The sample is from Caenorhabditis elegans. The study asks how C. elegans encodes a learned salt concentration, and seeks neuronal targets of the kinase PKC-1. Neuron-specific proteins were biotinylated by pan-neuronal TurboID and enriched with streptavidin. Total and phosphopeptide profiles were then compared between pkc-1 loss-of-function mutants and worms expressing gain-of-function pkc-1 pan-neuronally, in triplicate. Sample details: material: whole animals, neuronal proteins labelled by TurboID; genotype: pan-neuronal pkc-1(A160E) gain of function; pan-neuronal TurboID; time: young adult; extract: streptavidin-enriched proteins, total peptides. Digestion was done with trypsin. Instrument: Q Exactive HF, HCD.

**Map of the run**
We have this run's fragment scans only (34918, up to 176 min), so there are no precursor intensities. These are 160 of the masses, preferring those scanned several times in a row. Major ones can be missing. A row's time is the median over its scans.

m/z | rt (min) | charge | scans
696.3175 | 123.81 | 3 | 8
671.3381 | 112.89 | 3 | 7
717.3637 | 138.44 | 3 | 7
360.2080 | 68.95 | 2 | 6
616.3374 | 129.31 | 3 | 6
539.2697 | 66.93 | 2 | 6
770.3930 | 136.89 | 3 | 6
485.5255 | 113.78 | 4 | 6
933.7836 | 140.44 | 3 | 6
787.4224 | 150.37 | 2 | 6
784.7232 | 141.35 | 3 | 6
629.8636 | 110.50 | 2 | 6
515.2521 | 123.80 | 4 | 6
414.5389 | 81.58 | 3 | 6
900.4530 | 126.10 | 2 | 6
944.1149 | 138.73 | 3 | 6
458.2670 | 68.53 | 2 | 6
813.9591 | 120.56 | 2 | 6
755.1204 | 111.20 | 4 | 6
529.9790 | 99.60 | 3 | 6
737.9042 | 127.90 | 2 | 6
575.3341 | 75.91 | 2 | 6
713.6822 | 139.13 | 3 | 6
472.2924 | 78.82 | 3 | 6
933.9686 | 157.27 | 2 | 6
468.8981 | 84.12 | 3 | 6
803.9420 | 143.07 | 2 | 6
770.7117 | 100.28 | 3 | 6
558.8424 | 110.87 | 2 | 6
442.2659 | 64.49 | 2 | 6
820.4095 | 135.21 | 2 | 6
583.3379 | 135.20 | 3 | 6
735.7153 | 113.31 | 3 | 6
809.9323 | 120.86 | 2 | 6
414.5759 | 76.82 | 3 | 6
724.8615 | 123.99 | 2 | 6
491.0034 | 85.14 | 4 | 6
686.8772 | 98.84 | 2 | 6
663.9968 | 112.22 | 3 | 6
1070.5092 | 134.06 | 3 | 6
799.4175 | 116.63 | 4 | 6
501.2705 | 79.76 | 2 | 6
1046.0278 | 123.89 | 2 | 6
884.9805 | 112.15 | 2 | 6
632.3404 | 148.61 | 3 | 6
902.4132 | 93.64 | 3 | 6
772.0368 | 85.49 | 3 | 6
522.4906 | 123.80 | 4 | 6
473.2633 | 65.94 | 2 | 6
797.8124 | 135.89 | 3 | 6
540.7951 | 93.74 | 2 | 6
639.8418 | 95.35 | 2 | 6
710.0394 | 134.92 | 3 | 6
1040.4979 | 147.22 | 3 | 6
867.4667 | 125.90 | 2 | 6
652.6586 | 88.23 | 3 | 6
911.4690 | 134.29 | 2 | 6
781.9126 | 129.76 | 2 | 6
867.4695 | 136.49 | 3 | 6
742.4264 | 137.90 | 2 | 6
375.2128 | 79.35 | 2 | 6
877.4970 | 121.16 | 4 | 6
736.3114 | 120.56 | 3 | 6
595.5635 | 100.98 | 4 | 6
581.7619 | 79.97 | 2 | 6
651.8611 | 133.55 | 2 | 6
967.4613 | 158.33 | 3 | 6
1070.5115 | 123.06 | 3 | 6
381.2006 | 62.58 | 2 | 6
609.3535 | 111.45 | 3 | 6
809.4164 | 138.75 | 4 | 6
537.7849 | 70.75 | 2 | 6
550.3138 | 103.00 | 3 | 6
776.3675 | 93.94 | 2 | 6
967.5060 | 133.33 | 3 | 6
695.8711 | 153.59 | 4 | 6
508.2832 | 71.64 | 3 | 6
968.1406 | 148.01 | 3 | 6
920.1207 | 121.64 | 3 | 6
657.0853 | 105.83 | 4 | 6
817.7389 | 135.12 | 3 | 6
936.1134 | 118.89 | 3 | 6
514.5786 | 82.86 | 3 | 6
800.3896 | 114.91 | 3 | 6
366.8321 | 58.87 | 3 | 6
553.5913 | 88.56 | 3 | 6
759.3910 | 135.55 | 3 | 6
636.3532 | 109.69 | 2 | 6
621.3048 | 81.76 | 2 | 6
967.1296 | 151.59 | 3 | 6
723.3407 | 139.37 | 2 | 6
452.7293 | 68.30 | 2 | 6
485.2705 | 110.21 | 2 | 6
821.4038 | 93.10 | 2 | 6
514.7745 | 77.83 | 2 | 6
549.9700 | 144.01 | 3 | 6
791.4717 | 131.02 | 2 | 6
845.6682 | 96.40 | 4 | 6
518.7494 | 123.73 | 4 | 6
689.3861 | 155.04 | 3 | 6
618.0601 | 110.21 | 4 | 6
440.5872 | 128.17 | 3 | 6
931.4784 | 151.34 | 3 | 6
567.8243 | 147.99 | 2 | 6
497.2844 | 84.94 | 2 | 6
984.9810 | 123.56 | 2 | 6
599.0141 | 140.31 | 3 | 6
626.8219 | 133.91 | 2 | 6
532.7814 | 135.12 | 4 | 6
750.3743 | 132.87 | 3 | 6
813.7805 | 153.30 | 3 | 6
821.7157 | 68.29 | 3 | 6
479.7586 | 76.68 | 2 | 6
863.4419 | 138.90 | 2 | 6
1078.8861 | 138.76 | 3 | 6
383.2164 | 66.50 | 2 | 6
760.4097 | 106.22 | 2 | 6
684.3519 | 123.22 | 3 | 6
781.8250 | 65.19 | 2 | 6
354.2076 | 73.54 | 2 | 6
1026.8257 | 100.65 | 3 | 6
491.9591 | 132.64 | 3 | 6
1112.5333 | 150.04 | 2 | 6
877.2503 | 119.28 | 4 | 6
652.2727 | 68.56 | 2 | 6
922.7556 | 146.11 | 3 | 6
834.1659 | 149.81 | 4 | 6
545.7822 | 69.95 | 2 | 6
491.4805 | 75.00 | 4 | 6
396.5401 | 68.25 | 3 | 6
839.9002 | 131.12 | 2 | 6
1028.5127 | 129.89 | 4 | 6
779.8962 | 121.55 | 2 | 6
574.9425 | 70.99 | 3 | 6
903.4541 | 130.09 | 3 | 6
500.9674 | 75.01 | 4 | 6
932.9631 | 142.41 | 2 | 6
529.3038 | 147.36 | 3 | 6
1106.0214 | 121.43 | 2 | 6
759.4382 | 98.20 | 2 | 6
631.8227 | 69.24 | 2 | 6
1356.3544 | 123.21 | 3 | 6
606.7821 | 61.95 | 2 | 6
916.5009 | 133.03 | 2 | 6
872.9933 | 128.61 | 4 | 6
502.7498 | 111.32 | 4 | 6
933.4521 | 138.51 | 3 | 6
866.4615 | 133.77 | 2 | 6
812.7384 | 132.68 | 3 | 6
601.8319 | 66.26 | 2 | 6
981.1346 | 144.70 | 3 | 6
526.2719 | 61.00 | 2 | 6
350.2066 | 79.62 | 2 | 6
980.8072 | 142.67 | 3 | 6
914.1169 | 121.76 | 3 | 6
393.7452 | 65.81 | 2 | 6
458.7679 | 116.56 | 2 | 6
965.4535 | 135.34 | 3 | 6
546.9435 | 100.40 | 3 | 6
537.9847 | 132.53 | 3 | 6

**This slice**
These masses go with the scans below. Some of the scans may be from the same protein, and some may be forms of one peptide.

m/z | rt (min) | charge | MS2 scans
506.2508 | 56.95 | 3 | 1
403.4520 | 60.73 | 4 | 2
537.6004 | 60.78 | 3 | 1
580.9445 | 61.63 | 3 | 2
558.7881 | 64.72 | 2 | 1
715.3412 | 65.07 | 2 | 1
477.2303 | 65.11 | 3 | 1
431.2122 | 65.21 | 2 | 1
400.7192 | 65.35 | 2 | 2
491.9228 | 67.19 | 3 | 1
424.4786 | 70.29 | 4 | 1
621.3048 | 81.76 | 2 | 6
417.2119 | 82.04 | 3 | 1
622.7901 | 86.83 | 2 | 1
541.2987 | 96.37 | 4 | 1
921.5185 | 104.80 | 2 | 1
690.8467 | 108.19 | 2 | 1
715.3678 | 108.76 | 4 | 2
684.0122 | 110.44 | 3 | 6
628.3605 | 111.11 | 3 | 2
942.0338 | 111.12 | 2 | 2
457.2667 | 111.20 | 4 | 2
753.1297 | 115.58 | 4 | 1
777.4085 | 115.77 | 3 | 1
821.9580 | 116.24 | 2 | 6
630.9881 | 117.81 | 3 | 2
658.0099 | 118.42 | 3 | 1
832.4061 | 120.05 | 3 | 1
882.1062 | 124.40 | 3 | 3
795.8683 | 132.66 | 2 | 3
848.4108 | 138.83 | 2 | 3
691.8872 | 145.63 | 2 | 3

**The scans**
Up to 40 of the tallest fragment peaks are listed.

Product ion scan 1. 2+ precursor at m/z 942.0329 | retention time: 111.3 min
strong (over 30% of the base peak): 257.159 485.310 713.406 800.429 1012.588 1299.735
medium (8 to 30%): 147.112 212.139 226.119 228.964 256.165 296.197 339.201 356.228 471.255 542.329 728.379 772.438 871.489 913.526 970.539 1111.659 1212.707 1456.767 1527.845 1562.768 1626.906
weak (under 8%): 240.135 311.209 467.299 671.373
Candidates, best first:
- [+57.0215]-AKVDLSTVVLSPMPGAIK: 65%
- AK[+57.0215]VDLSTVVLSPMPGAIK: 10%
- something unlisted: 25%
Protein: Propionyl-CoA carboxylase alpha chain, mitochondrial (pcca-1, Q19842), if the peptide is right
Fragment matches, taking the likeliest candidate:
  147.11 y1
  226.12 int. PGA
  240.14 b2-NH3
  257.16 b2
  339.20 b3-NH3
  356.23 b3
  471.26 b4
  485.31 y5
  542.33 b10²⁺
  671.37 b6
  713.41 y7
  800.43 y8
  871.49 b8
  913.53 y9
  970.54 b9
  1012.59 y10
  1111.66 y11
  1212.71 y12
  1299.74 y13
  1527.85 y15
  1626.91 y16

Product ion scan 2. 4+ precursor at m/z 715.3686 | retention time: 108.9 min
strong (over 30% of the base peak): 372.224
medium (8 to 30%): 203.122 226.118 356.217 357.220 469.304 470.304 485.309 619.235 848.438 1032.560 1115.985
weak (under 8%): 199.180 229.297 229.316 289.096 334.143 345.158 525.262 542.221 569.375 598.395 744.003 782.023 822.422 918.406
Candidates, best first:
- AIC[+57.0215]LLNHPIPNTNDAQSC[+57.0215]QIIIPQK: 90%
Protein: Rab GDP dissociation inhibitor (gdi-1, Q2V4S2)
Fragment matches:
  226.12 int. PQ
  289.10 int. C[+57.0215]Q
  345.16 b3
  372.22 y3
  485.31 y4
  542.22 int. PNTND
  598.40 y5
  822.42 b7
  1032.56 b9

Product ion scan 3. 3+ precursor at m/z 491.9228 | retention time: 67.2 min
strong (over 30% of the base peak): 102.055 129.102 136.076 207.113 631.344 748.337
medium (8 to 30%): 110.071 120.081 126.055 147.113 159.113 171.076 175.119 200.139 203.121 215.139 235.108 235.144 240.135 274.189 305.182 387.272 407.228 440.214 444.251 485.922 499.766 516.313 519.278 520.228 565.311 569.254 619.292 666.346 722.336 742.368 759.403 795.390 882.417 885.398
Candidates, best first:
- QSELEKQDEIVR: 99%
Protein: F-actin-capping protein subunit beta (cap-2, P34686)
Fragment matches:
  102.06 imm. E
  175.12 y1
  274.19 y2
  387.27 y3
  440.21 b4-H2O
  444.25 y7²⁺
  485.92 parent-H2O³⁺
  499.77 y8-H2O²⁺
  516.31 y4
  565.31 y9²⁺
  569.25 b5-H2O
  631.34 y5
  742.37 y6-NH3
  759.40 y6

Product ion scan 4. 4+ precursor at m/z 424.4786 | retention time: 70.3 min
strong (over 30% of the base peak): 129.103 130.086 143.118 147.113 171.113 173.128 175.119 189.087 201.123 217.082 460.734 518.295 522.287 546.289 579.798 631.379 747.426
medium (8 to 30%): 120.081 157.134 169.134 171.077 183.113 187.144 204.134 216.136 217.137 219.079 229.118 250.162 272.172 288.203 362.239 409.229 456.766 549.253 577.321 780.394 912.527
Candidates, best first:
- AVLMQTLGTPHHHPR: 90%
Protein: Ribosome biogenesis protein BRX1 homolog (K12H4.3, P34524)
Fragment matches:
  143.12 a2
  171.11 b2
  175.12 y1
  272.17 y2
  409.23 y3
  460.73 y8-H2O²⁺
  546.29 y4
  780.39 y6

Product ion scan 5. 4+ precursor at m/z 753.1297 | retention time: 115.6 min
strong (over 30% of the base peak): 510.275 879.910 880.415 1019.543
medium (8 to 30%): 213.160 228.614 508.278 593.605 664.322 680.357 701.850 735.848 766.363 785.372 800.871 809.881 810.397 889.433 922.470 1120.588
Candidates, best first:
- VLHIDRNNYYGGESASLTPLEQLYEK: 90%
Protein: Rab GDP dissociation inhibitor (gdi-1, Q2V4S2)
Fragment matches:
  213.16 b2
  510.28 y8²⁺
  664.32 b18³⁺
  680.36 y5
  701.85 b12²⁺
  766.36 b13²⁺
  800.87 b14-H2O²⁺
  809.88 b14²⁺
  879.91 b16-H2O²⁺
  880.42 b16-NH3²⁺
  922.47 y7
  1019.54 y8
  1120.59 y9

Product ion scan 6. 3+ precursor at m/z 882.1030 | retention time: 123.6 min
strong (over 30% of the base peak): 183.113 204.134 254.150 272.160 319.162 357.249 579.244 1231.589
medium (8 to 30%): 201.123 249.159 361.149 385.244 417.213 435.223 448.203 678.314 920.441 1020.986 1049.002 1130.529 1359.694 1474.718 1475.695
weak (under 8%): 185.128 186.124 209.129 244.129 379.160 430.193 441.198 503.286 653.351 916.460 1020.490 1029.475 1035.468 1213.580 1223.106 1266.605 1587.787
Candidates, best first:
- LSAIYGGTYMLDKPVDEIVMEN[+0.9840]GK: 99%
Protein: Rab GDP dissociation inhibitor (gdi-1, Q2V4S2)
Fragment matches:
  183.11 b2-H2O
  185.13 int. AI
  186.12 y2-H2O
  201.12 b2
  204.13 y2
  244.13 int. DK
  254.15 b3-H2O
  272.16 b3
  319.16 y3
  357.25 a4
  379.16 int. YGGT
  385.24 b4
  430.19 y4-H2O
  435.22 int. SAIY
  441.20 int. PVDE
  448.20 y4
  579.24 y5
  653.35 int. PVDEIV
  678.31 y6
  920.44 y8
  1020.49 y18²⁺
  1020.99 y18²⁺ M+1
  1035.47 y9
  1049.00 y19²⁺
  1130.53 y20²⁺
  1213.58 y11-H2O
  1231.59 y11
  1359.69 y12
  1474.72 y13
  1587.79 y14

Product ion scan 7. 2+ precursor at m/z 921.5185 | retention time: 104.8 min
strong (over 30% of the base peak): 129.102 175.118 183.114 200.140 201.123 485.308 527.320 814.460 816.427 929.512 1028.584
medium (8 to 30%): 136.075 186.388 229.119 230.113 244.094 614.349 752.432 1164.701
Candidates, best first:
- AKVDLSTVVLSPM[+15.9949]PGAIK: 90%
Protein: Propionyl-CoA carboxylase alpha chain, mitochondrial (pcca-1, Q19842)
Fragment matches:
  129.10 y1-H2O
  183.11 b2-NH3
  200.14 b2
  201.12 int. LS
  229.12 int. DL
  485.31 y5
  527.32 b5
  614.35 b6
  752.43 y8-CH4SO
  814.46 b8
  816.43 y8
  929.51 y9
  1028.58 y10
  1164.70 y12-CH4SO

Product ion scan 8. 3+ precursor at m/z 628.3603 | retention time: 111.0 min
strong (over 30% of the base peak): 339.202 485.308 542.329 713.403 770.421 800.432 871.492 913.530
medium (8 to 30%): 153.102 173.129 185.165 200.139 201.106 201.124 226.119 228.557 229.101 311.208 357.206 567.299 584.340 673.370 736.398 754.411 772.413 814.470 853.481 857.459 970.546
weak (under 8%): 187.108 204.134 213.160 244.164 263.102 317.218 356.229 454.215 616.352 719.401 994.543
Candidates, best first:
- AKVD[+57.0215]LSTVVLSPMPGAIK: 20%
- AK[+57.0215]VDLSTVVLSPMPGAIK: 15%
- [+57.0215]-AKVDLSTVVLSPMPGAIK: 10%
- something unlisted: 55%
Protein: Propionyl-CoA carboxylase alpha chain, mitochondrial (pcca-1, Q19842), if the peptide is right
Fragment matches, taking the likeliest candidate:
  173.13 int. LS-CO
  185.17 int. VL-CO
  200.14 b2
  201.11 int. PM-CO
  201.12 int. LS
  213.16 int. VL
  226.12 int. PGA
  229.10 int. PM
  339.20 int. PGAI
  357.21 y7²⁺
  454.22 int. PMPGA
  485.31 y5
  542.33 b10²⁺
  567.30 int. PMPGAI
  584.34 b5
  616.35 y6
  713.40 y7
  754.41 b7-H2O
  772.41 b7
  800.43 y8
  853.48 b8-H2O
  871.49 b8
  913.53 y9
  970.55 b9

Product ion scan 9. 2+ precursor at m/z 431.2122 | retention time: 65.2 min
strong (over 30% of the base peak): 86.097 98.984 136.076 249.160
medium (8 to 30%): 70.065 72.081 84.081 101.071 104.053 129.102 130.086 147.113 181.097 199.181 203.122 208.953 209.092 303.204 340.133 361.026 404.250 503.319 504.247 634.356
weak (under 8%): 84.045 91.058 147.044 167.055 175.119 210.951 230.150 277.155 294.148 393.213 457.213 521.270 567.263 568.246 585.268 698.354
Candidates, best first: unassigned
Seems to contain ions of: EPMVTGVK, 2+, precursor 430.73. Ions: y1 147.11, y3 303.20, y4 404.25, b4 457.21, y5 503.32, y6 634.36

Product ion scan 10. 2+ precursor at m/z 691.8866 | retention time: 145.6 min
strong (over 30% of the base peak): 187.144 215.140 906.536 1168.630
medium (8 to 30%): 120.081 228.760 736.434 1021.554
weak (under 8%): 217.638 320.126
Candidates, best first:
- TLFDGLSFITIR: 90%
Protein: Serine carboxypeptidase ctsa-1.1 (ctsa-1.1, P52717)
Fragment matches:
  120.08 imm. F
  187.14 a2
  215.14 b2
  736.43 y6
  906.54 y8
  1021.55 y9
  1168.63 y10

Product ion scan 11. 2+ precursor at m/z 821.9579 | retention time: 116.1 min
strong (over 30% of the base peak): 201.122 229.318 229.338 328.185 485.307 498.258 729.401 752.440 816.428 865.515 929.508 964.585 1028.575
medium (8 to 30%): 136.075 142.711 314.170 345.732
Against scan 7, the neutral mass is about 199.12 Da lighter. Recurring here: that scan's y5, y8, y9 and y10.
Candidates, best first:
- VDLSTVVLSPM[+15.9949]PGAIK: 90%
Protein: Propionyl-CoA carboxylase alpha chain, mitochondrial (pcca-1, Q19842)
Fragment matches:
  201.12 int. LS
  328.19 b3
  485.31 y5
  498.26 b5-H2O
  729.40 y7
  816.43 y8
  865.52 y9-CH4SO
  929.51 y9
  964.59 y10-CH4SO
  1028.58 y10

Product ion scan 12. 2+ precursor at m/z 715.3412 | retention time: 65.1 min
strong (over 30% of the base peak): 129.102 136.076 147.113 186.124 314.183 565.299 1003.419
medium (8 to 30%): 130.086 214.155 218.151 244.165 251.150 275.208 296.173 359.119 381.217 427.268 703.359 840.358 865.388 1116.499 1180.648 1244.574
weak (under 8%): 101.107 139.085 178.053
Candidates, best first:
- GKQIYC[+57.0215]DPSYAK: 99%
Protein: Rab GDP dissociation inhibitor (gdi-1, Q2V4S2)
Fragment matches:
  101.11 imm. K
  129.10 y1-H2O
  130.09 y1-NH3
  136.08 imm. Y
  147.11 y1
  186.12 b2
  218.15 y2
  296.17 b3-H2O
  314.18 b3
  381.22 y3
  427.27 b4
  565.30 y5
  840.36 y7
  865.39 b7
  1003.42 y8
  1116.50 y9
  1244.57 y10

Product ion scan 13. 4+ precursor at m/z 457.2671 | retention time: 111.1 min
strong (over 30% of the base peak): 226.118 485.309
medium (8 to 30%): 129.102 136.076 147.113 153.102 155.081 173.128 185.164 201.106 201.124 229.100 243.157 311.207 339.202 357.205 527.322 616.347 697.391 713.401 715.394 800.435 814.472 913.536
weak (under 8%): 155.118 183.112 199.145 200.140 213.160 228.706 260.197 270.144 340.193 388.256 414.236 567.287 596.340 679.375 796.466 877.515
Against scan 7, the neutral mass is about 15.98 Da lighter. The peaks in common include that scan's b2, b5, b8 and y5. Moved by the same mass: that scan's y8 to 800.44.
Candidates, best first:
- AKVDLSTVVLSPMPGAIK: 99%
Protein: Propionyl-CoA carboxylase alpha chain, mitochondrial (pcca-1, Q19842)
Fragment matches:
  129.10 y1-H2O
  147.11 y1
  155.08 int. PG
  173.13 int. LS-CO
  183.11 b2-NH3
  185.16 int. VL-CO
  199.15 int. VV
  200.14 b2
  201.11 int. PM-CO
  201.12 int. LS
  213.16 int. VL
  226.12 int. PGA
  229.10 int. PM
  243.16 y5²⁺
  260.20 y2
  339.20 int. PGAI
  357.21 y7²⁺
  388.26 y4
  414.24 b4
  485.31 y5
  527.32 b5
  596.34 b6-H2O
  616.35 y6
  697.39 b7-H2O
  713.40 y7
  715.39 b7
  796.47 b8-H2O
  800.44 y8
  814.47 b8
  913.54 b9

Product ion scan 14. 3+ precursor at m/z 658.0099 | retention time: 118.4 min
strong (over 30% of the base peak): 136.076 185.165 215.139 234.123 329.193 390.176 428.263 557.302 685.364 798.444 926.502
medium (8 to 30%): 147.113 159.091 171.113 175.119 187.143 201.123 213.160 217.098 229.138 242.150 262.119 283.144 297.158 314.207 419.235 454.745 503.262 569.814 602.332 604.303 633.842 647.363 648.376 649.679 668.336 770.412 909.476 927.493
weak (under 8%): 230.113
Candidates, best first:
- NFQIVDESLQLQEVGPR: 99%
Protein: Ribosome biogenesis protein BRX1 homolog (K12H4.3, P34524)
Fragment matches:
  175.12 y1
  185.17 int. IV-CO
  201.12 int. SL
  213.16 int. IV
  234.12 a2
  242.15 int. QI
  262.12 b2
  329.19 y3
  390.18 b3
  428.26 y4
  454.75 y8-H2O²⁺
  503.26 b4
  557.30 y5
  602.33 b5
  668.34 y6-NH3
  685.36 y6
  798.44 y7
  909.48 y8-NH3
  926.50 y8

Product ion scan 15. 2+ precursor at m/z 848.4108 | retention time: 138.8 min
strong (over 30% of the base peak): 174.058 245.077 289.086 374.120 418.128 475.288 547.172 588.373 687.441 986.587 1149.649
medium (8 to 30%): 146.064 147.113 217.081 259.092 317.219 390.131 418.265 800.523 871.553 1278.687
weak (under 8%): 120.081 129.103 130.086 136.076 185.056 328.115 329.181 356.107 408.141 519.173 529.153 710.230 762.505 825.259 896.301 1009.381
Candidates, best first:
- [+42.0106]-MDEEYDAIVLGTGLK: 99%
Protein: Rab GDP dissociation inhibitor (gdi-1, Q2V4S2)
Fragment matches:
  129.10 y1-H2O
  130.09 y1-NH3
  136.08 imm. Y
  146.06 a1
  147.11 y1
  174.06 b1
  217.08 int. DE-CO
  245.08 int. DE
  259.09 int. EE
  289.09 b2
  317.22 y3
  329.18 int. LGTG
  356.11 int. DEE-H2O
  374.12 int. DEE
  390.13 a3
  408.14 int. EYD
  418.13 b3
  418.27 y4
  475.29 y5
  519.17 a4
  529.15 b4-H2O
  547.17 b4
  588.37 y6
  687.44 y7
  710.23 b5
  800.52 y8
  825.26 b6
  871.55 y9
  896.30 b7
  986.59 y10
  1009.38 b8
  1149.65 y11
  1278.69 y12

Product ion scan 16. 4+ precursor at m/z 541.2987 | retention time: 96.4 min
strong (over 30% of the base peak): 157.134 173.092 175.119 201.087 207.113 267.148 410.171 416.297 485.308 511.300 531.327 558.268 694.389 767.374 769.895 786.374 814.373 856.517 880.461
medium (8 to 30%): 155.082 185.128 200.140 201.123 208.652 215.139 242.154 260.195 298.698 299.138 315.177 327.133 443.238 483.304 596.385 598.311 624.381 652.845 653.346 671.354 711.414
Candidates, best first:
- ASRPVLSFDDAFDKKPQLK: 90%
Protein: Ribosome biogenesis protein BRX1 homolog (K12H4.3, P34524)
Fragment matches:
  260.20 y2
  315.18 b3
  483.30 a5
  485.31 y4
  511.30 b5
  596.39 a6
  624.38 b6
  652.85 y11²⁺
  653.35 y11²⁺ M+1
  694.39 b7-NH3
  711.41 b7
  769.90 y13²⁺
  856.52 y7

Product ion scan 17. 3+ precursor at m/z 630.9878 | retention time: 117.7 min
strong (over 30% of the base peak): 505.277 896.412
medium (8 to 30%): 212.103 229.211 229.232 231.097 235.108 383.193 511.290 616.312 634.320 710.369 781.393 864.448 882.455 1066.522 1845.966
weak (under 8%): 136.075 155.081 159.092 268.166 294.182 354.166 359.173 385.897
Candidates, best first:
- EEIKDLPGLDFEPNFK: 90%
Protein: Serine carboxypeptidase ctsa-1.1 (ctsa-1.1, P52717)
Fragment matches:
  155.08 int. PG
  212.10 int. PN
  231.10 a2
  268.17 int. LPG
  294.18 y2
  354.17 b3-H2O
  359.17 int. PNF
  383.19 int. DLPG
  505.28 y4
  616.31 y5-H2O
  634.32 y5
  710.37 b6-H2O
  781.39 y6
  864.45 b8-H2O
  882.46 b8
  896.41 y7
  1066.52 y9

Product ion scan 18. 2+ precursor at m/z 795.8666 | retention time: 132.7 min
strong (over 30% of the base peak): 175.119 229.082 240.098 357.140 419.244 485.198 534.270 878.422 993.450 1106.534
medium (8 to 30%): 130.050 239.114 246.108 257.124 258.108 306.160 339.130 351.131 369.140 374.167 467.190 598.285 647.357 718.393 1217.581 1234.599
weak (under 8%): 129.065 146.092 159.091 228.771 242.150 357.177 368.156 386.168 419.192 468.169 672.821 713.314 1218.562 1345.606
Candidates, best first:
- [+42.0106]-GEQQLDC[+57.0215]ALDLMR: 99%
Protein: F-actin-capping protein subunit beta (cap-2, P34686)
Fragment matches:
  175.12 y1
  229.08 b2
  240.10 int. EQ-H2O
  242.15 int. QL
  257.12 int. QQ
  258.11 int. EQ
  306.16 y2
  339.13 b3-H2O
  357.14 b3
  357.18 int. QLD
  368.16 int. EQQ-H2O
  386.17 int. EQQ
  419.24 y3
  467.19 b4-H2O
  468.17 b4-NH3
  485.20 b4
  534.27 y4
  598.29 b5
  647.36 y5
  672.82 y11-H2O²⁺
  713.31 b6
  718.39 y6
  878.42 y7
  993.45 y8
  1106.53 y9
  1234.60 y10

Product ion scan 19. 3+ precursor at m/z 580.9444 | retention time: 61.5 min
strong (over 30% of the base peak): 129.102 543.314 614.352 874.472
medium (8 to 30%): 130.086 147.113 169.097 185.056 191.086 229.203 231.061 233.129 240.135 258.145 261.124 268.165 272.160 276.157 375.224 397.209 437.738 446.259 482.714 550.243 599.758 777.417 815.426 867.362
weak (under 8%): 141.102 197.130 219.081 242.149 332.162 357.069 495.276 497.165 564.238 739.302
Candidates, best first:
- DDEHKNQPYAPAVEK: 99%
Protein: Rab GDP dissociation inhibitor (gdi-1, Q2V4S2)
Fragment matches:
  129.10 y1-H2O
  130.09 y1-NH3
  141.10 int. AP-CO
  147.11 y1
  169.10 int. AP
  231.06 b2
  233.13 int. PY-CO
  240.14 int. APA
  258.15 y2-H2O
  261.12 int. PY
  268.17 int. PAV
  272.16 y5²⁺
  276.16 y2
  332.16 int. PYA
  375.22 y3
  397.21 int. PAVE
  437.74 y8²⁺
  446.26 y4
  482.71 b8²⁺
  497.17 b4
  543.31 y5
  564.24 b9²⁺
  599.76 b10²⁺
  614.35 y6
  739.30 b6
  777.42 y7
  867.36 b7
  874.47 y8

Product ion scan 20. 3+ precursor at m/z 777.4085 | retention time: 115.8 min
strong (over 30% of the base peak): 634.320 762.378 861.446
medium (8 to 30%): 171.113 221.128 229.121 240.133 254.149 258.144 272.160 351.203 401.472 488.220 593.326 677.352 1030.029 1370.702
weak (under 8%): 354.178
Candidates, best first:
- GITFEDVRVPAANVVGAPGEGFK: 90%
Protein: Medium-chain specific acyl-CoA dehydrogenase, mitochondrial (acdh-7, Q22781)
Fragment matches:
  171.11 b2
  240.13 int. PAA
  254.15 b3-H2O
  272.16 b3
  351.20 y3
  354.18 int. PAAN
  593.33 b11²⁺
  634.32 y6
  677.35 b13-NH3²⁺
  762.38 b7
  861.45 y9
  1030.03 y20²⁺
  1370.70 b13

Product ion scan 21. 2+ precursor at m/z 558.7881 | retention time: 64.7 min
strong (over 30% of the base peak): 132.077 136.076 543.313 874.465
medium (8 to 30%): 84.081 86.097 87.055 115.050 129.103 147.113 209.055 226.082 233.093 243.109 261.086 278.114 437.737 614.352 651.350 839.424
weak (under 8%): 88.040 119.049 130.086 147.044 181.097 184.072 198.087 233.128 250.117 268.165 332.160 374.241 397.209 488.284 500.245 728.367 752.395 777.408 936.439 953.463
Relative to scan 19, this peptide measures about 624.25 Da lighter. The peaks in common include scan 19's y1, y5, y6, y7, y8 and y8²⁺. Shifted by that mass: scan 19's b7 to 243.11 (b2 here).
Candidates, best first:
- NQPYAPAVEK: 99%
Protein: Rab GDP dissociation inhibitor (gdi-1, Q2V4S2)
Fragment matches:
  84.08 imm. K-NH3
  87.06 a1
  129.10 y1-H2O
  130.09 y1-NH3
  136.08 imm. Y
  147.11 y1
  226.08 b2-NH3
  243.11 b2
  268.17 int. PAV
  332.16 int. PYA
  397.21 int. PAVE
  437.74 y8²⁺
  543.31 y5
  614.35 y6
  777.41 y7
  874.47 y8

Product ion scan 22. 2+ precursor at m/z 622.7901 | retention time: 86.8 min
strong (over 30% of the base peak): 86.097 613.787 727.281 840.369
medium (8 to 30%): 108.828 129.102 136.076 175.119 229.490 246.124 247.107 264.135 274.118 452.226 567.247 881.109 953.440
Candidates, best first:
- QYLLC[+57.0215]DYNR: 99%
Protein: F-actin-capping protein subunit beta (cap-2, P34686)
Fragment matches:
  86.10 imm. L/I
  136.08 imm. Y
  175.12 y1
  264.14 a2
  274.12 b2-H2O
  452.23 y3
  567.25 y4
  613.79 parent-H2O²⁺
  727.28 y5
  840.37 y6
  953.44 y7

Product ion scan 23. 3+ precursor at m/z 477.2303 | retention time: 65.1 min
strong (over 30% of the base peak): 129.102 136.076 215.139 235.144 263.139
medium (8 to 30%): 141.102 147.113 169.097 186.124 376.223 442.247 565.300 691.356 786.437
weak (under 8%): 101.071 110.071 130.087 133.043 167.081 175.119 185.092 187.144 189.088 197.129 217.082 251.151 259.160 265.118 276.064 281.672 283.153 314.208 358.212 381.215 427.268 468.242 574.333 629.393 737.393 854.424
Same neutral mass as scan 12, in a different charge state and at about the same time. Shared peaks include scan 12's b2, b4, y1, y3 and y5.
Candidates, best first:
- GKQIYC[+57.0215]DPSYAK: 99%
Protein: Rab GDP dissociation inhibitor (gdi-1, Q2V4S2)
Fragment matches:
  101.07 imm. Q
  129.10 y1-H2O
  130.09 y1-NH3
  133.04 imm. C(cam)
  136.08 imm. Y
  147.11 y1
  169.10 b2-NH3
  186.12 b2
  283.15 y5²⁺
  381.22 y3
  427.27 b4
  468.24 y4
  565.30 y5

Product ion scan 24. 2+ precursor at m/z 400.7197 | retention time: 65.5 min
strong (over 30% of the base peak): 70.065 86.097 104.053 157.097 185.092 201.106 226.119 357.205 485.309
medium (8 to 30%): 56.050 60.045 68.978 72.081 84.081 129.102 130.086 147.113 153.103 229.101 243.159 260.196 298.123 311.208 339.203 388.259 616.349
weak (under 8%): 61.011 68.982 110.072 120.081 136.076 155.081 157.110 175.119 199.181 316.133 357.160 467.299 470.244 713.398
Against scan 13, this peptide measures about 1025.61 Da lighter. The peaks in common include scan 13's y1, y2, y4, y5, y5²⁺, y6, y7 and y7²⁺.
Candidates, best first:
- SPMPGAIK: 99%
Protein: Propionyl-CoA carboxylase alpha chain, mitochondrial (pcca-1, Q19842)
Fragment matches:
  60.05 a1
  70.07 imm. P
  84.08 imm. K-NH3
  86.10 imm. L/I
  104.05 imm. M
  129.10 y1-H2O
  130.09 y1-NH3
  147.11 y1
  155.08 int. PG
  157.10 a2
  185.09 b2
  201.11 int. PM-CO
  226.12 int. PGA
  229.10 int. PM
  243.16 y5²⁺
  260.20 y2
  298.12 b3-H2O
  316.13 b3
  339.20 int. PGAI
  357.16 int. MPGA
  357.21 y7²⁺
  388.26 y4
  485.31 y5
  616.35 y6
  713.40 y7

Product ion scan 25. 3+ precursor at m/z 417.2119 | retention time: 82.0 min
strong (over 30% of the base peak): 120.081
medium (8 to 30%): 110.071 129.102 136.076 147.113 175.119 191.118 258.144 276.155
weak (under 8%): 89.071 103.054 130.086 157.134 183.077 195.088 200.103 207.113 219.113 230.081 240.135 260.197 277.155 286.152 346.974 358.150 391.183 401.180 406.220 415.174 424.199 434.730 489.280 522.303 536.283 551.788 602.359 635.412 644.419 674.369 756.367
Candidates, best first:
- FAYGHGLIDEK: 99%
Protein: Serine carboxypeptidase ctsa-1.1 (ctsa-1.1, P52717)
Fragment matches:
  110.07 imm. H
  120.08 imm. F
  129.10 y1-H2O
  130.09 y1-NH3
  136.08 imm. Y
  147.11 y1
  191.12 a2
  195.09 int. GH
  219.11 b2
  258.14 y2-H2O
  276.16 y2
  358.15 int. YGH
  391.18 y3
  406.22 y7²⁺
  415.17 int. YGHG
  434.73 y8²⁺
  674.37 y6

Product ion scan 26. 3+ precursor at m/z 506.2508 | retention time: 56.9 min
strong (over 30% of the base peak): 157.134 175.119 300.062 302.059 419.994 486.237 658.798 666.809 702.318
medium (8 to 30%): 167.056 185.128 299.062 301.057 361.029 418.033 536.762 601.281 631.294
Candidates, best first:
- LAAAQTQDEEERR: 90%
Protein: RNA polymerase-associated protein CTR9 (ctr-9, Q03560)
Fragment matches:
  157.13 a2
  175.12 y1
  185.13 b2
  631.29 y10²⁺
  666.81 y11²⁺

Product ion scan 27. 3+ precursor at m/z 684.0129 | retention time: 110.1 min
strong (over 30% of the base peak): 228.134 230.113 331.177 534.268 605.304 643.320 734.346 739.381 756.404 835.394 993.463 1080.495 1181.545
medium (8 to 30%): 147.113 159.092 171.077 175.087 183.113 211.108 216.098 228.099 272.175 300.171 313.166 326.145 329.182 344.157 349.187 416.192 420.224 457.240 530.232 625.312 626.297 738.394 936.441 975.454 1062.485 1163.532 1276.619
Candidates, best first: unidentified

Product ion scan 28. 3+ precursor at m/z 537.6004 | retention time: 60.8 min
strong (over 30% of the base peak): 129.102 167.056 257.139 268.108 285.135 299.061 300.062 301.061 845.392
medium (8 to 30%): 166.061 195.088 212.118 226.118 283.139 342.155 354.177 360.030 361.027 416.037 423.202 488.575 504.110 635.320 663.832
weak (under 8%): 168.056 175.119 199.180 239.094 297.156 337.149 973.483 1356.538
Candidates, best first:
- FHGPQAKPQQEMGR: 90%
Protein: Rab GDP dissociation inhibitor (gdi-1, Q2V4S2)
Fragment matches:
  175.12 y1
  257.14 a2
  283.14 int. GPQ
  285.14 b2
  297.16 int. PQA
  342.16 b3
  354.18 int. PQQ
  423.20 y7²⁺
  488.58 y13³⁺
  635.32 y11²⁺
  663.83 y12²⁺
  845.39 y7
  973.48 y8

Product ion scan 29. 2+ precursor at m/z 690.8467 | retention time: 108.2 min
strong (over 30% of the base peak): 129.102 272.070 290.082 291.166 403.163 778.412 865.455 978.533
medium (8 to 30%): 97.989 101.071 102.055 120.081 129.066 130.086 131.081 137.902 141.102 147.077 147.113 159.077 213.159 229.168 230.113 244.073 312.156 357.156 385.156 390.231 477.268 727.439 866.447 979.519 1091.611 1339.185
Candidates, best first:
- EC[+57.0215]IISGMLSVSGK: 99%
Protein: Rab GDP dissociation inhibitor (gdi-1, Q2V4S2)
Fragment matches:
  102.06 a1
  129.10 y1-H2O
  130.09 y1-NH3
  147.11 y1
  272.07 b2-H2O
  290.08 b2
  291.17 y3
  385.16 b3-H2O
  390.23 y4
  403.16 b3
  477.27 y5
  778.41 y8
  865.46 y9
  978.53 y10
  1091.61 y11

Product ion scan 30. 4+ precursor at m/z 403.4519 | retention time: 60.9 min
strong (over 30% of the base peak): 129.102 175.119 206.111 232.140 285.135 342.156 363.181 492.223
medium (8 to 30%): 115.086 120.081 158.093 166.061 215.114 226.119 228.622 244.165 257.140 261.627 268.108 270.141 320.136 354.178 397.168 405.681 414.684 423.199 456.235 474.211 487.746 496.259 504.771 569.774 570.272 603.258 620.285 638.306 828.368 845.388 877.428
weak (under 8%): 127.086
The same neutral mass as scan 28, in a different charge state and at about the same time. Shared peaks include that scan's b2, b3, y1, y7 and y7²⁺.
Candidates, best first:
- FHGPQAKPQQEMGR: 99%
Protein: Rab GDP dissociation inhibitor (gdi-1, Q2V4S2)
Fragment matches:
  120.08 imm. F
  158.09 y1-NH3
  175.12 y1
  215.11 y2-NH3
  226.12 int. PQ
  232.14 y2
  257.14 a2
  285.14 b2
  342.16 b3
  354.18 int. PQQ
  363.18 y3
  414.68 y7-NH3²⁺
  423.20 y7²⁺
  474.21 y4-H2O
  487.75 b9-NH3²⁺
  492.22 y4
  496.26 b9²⁺
  603.26 y5-NH3
  620.29 y5
  638.31 b6
  828.37 y7-NH3
  845.39 y7

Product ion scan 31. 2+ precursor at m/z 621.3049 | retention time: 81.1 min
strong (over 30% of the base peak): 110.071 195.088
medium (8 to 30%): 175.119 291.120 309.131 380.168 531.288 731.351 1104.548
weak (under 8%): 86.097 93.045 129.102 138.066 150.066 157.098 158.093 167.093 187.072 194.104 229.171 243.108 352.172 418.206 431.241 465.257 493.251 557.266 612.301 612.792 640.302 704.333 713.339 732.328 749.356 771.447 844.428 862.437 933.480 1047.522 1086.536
Candidates, best first: unidentified

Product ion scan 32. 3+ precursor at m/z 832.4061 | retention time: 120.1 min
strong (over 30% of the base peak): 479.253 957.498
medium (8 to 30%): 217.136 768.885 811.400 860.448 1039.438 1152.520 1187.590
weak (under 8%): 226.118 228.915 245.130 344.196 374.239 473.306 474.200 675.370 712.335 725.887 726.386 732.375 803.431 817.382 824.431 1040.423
Candidates, best first:
- MIDNPFVASYAVTEPGAGSDVAGVK: 90%
Protein: Medium-chain specific acyl-CoA dehydrogenase, mitochondrial (acdh-7, Q22781)
Fragment matches:
  217.14 a2
  226.12 int. PGA
  245.13 b2
  344.20 int. PFV
  374.24 y4
  473.31 y5
  474.20 b4
  479.25 y11²⁺
  675.37 y7
  732.38 y8
  803.43 y9
  817.38 b7
  860.45 y10
  957.50 y11
  1187.59 y13

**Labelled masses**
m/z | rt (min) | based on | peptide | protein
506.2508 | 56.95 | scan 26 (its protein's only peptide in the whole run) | LAAAQTQDEEERR | ctr-9 (rests on one peptide)
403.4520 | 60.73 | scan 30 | FHGPQAKPQQEMGR | gdi-1
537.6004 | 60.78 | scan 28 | FHGPQAKPQQEMGR | gdi-1
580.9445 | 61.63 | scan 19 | DDEHKNQPYAPAVEK | gdi-1
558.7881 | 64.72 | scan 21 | NQPYAPAVEK | gdi-1
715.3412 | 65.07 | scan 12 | GKQIYC[+57.0215]DPSYAK | gdi-1
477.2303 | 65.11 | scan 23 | GKQIYC[+57.0215]DPSYAK | gdi-1
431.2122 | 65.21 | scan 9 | unlabelled | -
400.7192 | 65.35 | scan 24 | SPMPGAIK | pcca-1
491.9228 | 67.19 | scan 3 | QSELEKQDEIVR | cap-2
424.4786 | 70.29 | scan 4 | AVLMQTLGTPHHHPR | K12H4.3
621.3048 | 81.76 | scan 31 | unlabelled | -
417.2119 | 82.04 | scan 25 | FAYGHGLIDEK | ctsa-1.1
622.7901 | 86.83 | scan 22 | QYLLC[+57.0215]DYNR | cap-2
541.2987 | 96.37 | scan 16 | ASRPVLSFDDAFDKKPQLK | K12H4.3
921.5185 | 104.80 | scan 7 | AKVDLSTVVLSPM[+15.9949]PGAIK | pcca-1
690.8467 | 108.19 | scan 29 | EC[+57.0215]IISGMLSVSGK | gdi-1
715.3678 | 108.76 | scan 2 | AIC[+57.0215]LLNHPIPNTNDAQSC[+57.0215]QIIIPQK | gdi-1
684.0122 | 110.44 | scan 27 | unlabelled | -
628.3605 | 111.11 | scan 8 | AKVD[+57.0215]LSTVVLSPMPGAIK (only a guess) | pcca-1, if the peptide is right
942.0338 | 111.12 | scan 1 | [+57.0215]-AKVDLSTVVLSPMPGAIK (uncertain) | pcca-1, if the peptide is right
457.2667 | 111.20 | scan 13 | AKVDLSTVVLSPMPGAIK | pcca-1
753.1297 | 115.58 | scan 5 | VLHIDRNNYYGGESASLTPLEQLYEK | gdi-1
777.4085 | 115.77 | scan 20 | GITFEDVRVPAANVVGAPGEGFK | acdh-7
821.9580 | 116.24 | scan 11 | VDLSTVVLSPM[+15.9949]PGAIK | pcca-1
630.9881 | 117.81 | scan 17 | EEIKDLPGLDFEPNFK | ctsa-1.1
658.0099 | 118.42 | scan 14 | NFQIVDESLQLQEVGPR | K12H4.3
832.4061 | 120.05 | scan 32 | MIDNPFVASYAVTEPGAGSDVAGVK | acdh-7
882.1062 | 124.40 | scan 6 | LSAIYGGTYMLDKPVDEIVMEN[+0.9840]GK | gdi-1
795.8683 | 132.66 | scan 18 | [+42.0106]-GEQQLDC[+57.0215]ALDLMR | cap-2
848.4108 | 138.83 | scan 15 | [+42.0106]-MDEEYDAIVLGTGLK | gdi-1
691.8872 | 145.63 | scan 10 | TLFDGLSFITIR | ctsa-1.1

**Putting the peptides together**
- Scans 2, 5, 6, 12, 15, 19, 21, 23, 28, 29 and 30: 9 peptides of Rab GDP dissociation inhibitor (gdi-1, Q2V4S2). These scans cover residues 1-28, 30-69, 195-209, 242-265, 278-289 and 301-325 of its 459 residues.
- Scans 3, 18 and 22: 3 peptides of F-actin-capping protein subunit beta (cap-2, P34686). These scans cover residues 2-14, 58-66 and 248-259 of its 270 residues.
- Scans 4, 14 and 16: 3 peptides of Ribosome biogenesis protein BRX1 homolog (K12H4.3, P34524). These scans cover residues 164-182, 186-200 and 223-239 of its 352 residues.
- Scans 7, 11, 13 and 24: 3 peptides of Propionyl-CoA carboxylase alpha chain, mitochondrial (pcca-1, Q19842). These scans cover residues 650-667 of its 724 residues. Scans 1 and 8 may belong here too.
- Scans 10, 17 and 25: 3 peptides of Serine carboxypeptidase ctsa-1.1 (ctsa-1.1, P52717). These scans cover residues 17-32, 208-218 and 431-442 of its 469 residues.
- Scans 20 and 32: 2 peptides of Medium-chain specific acyl-CoA dehydrogenase, mitochondrial (acdh-7, Q22781). These scans cover residues 136-160 and 236-258 of its 412 residues.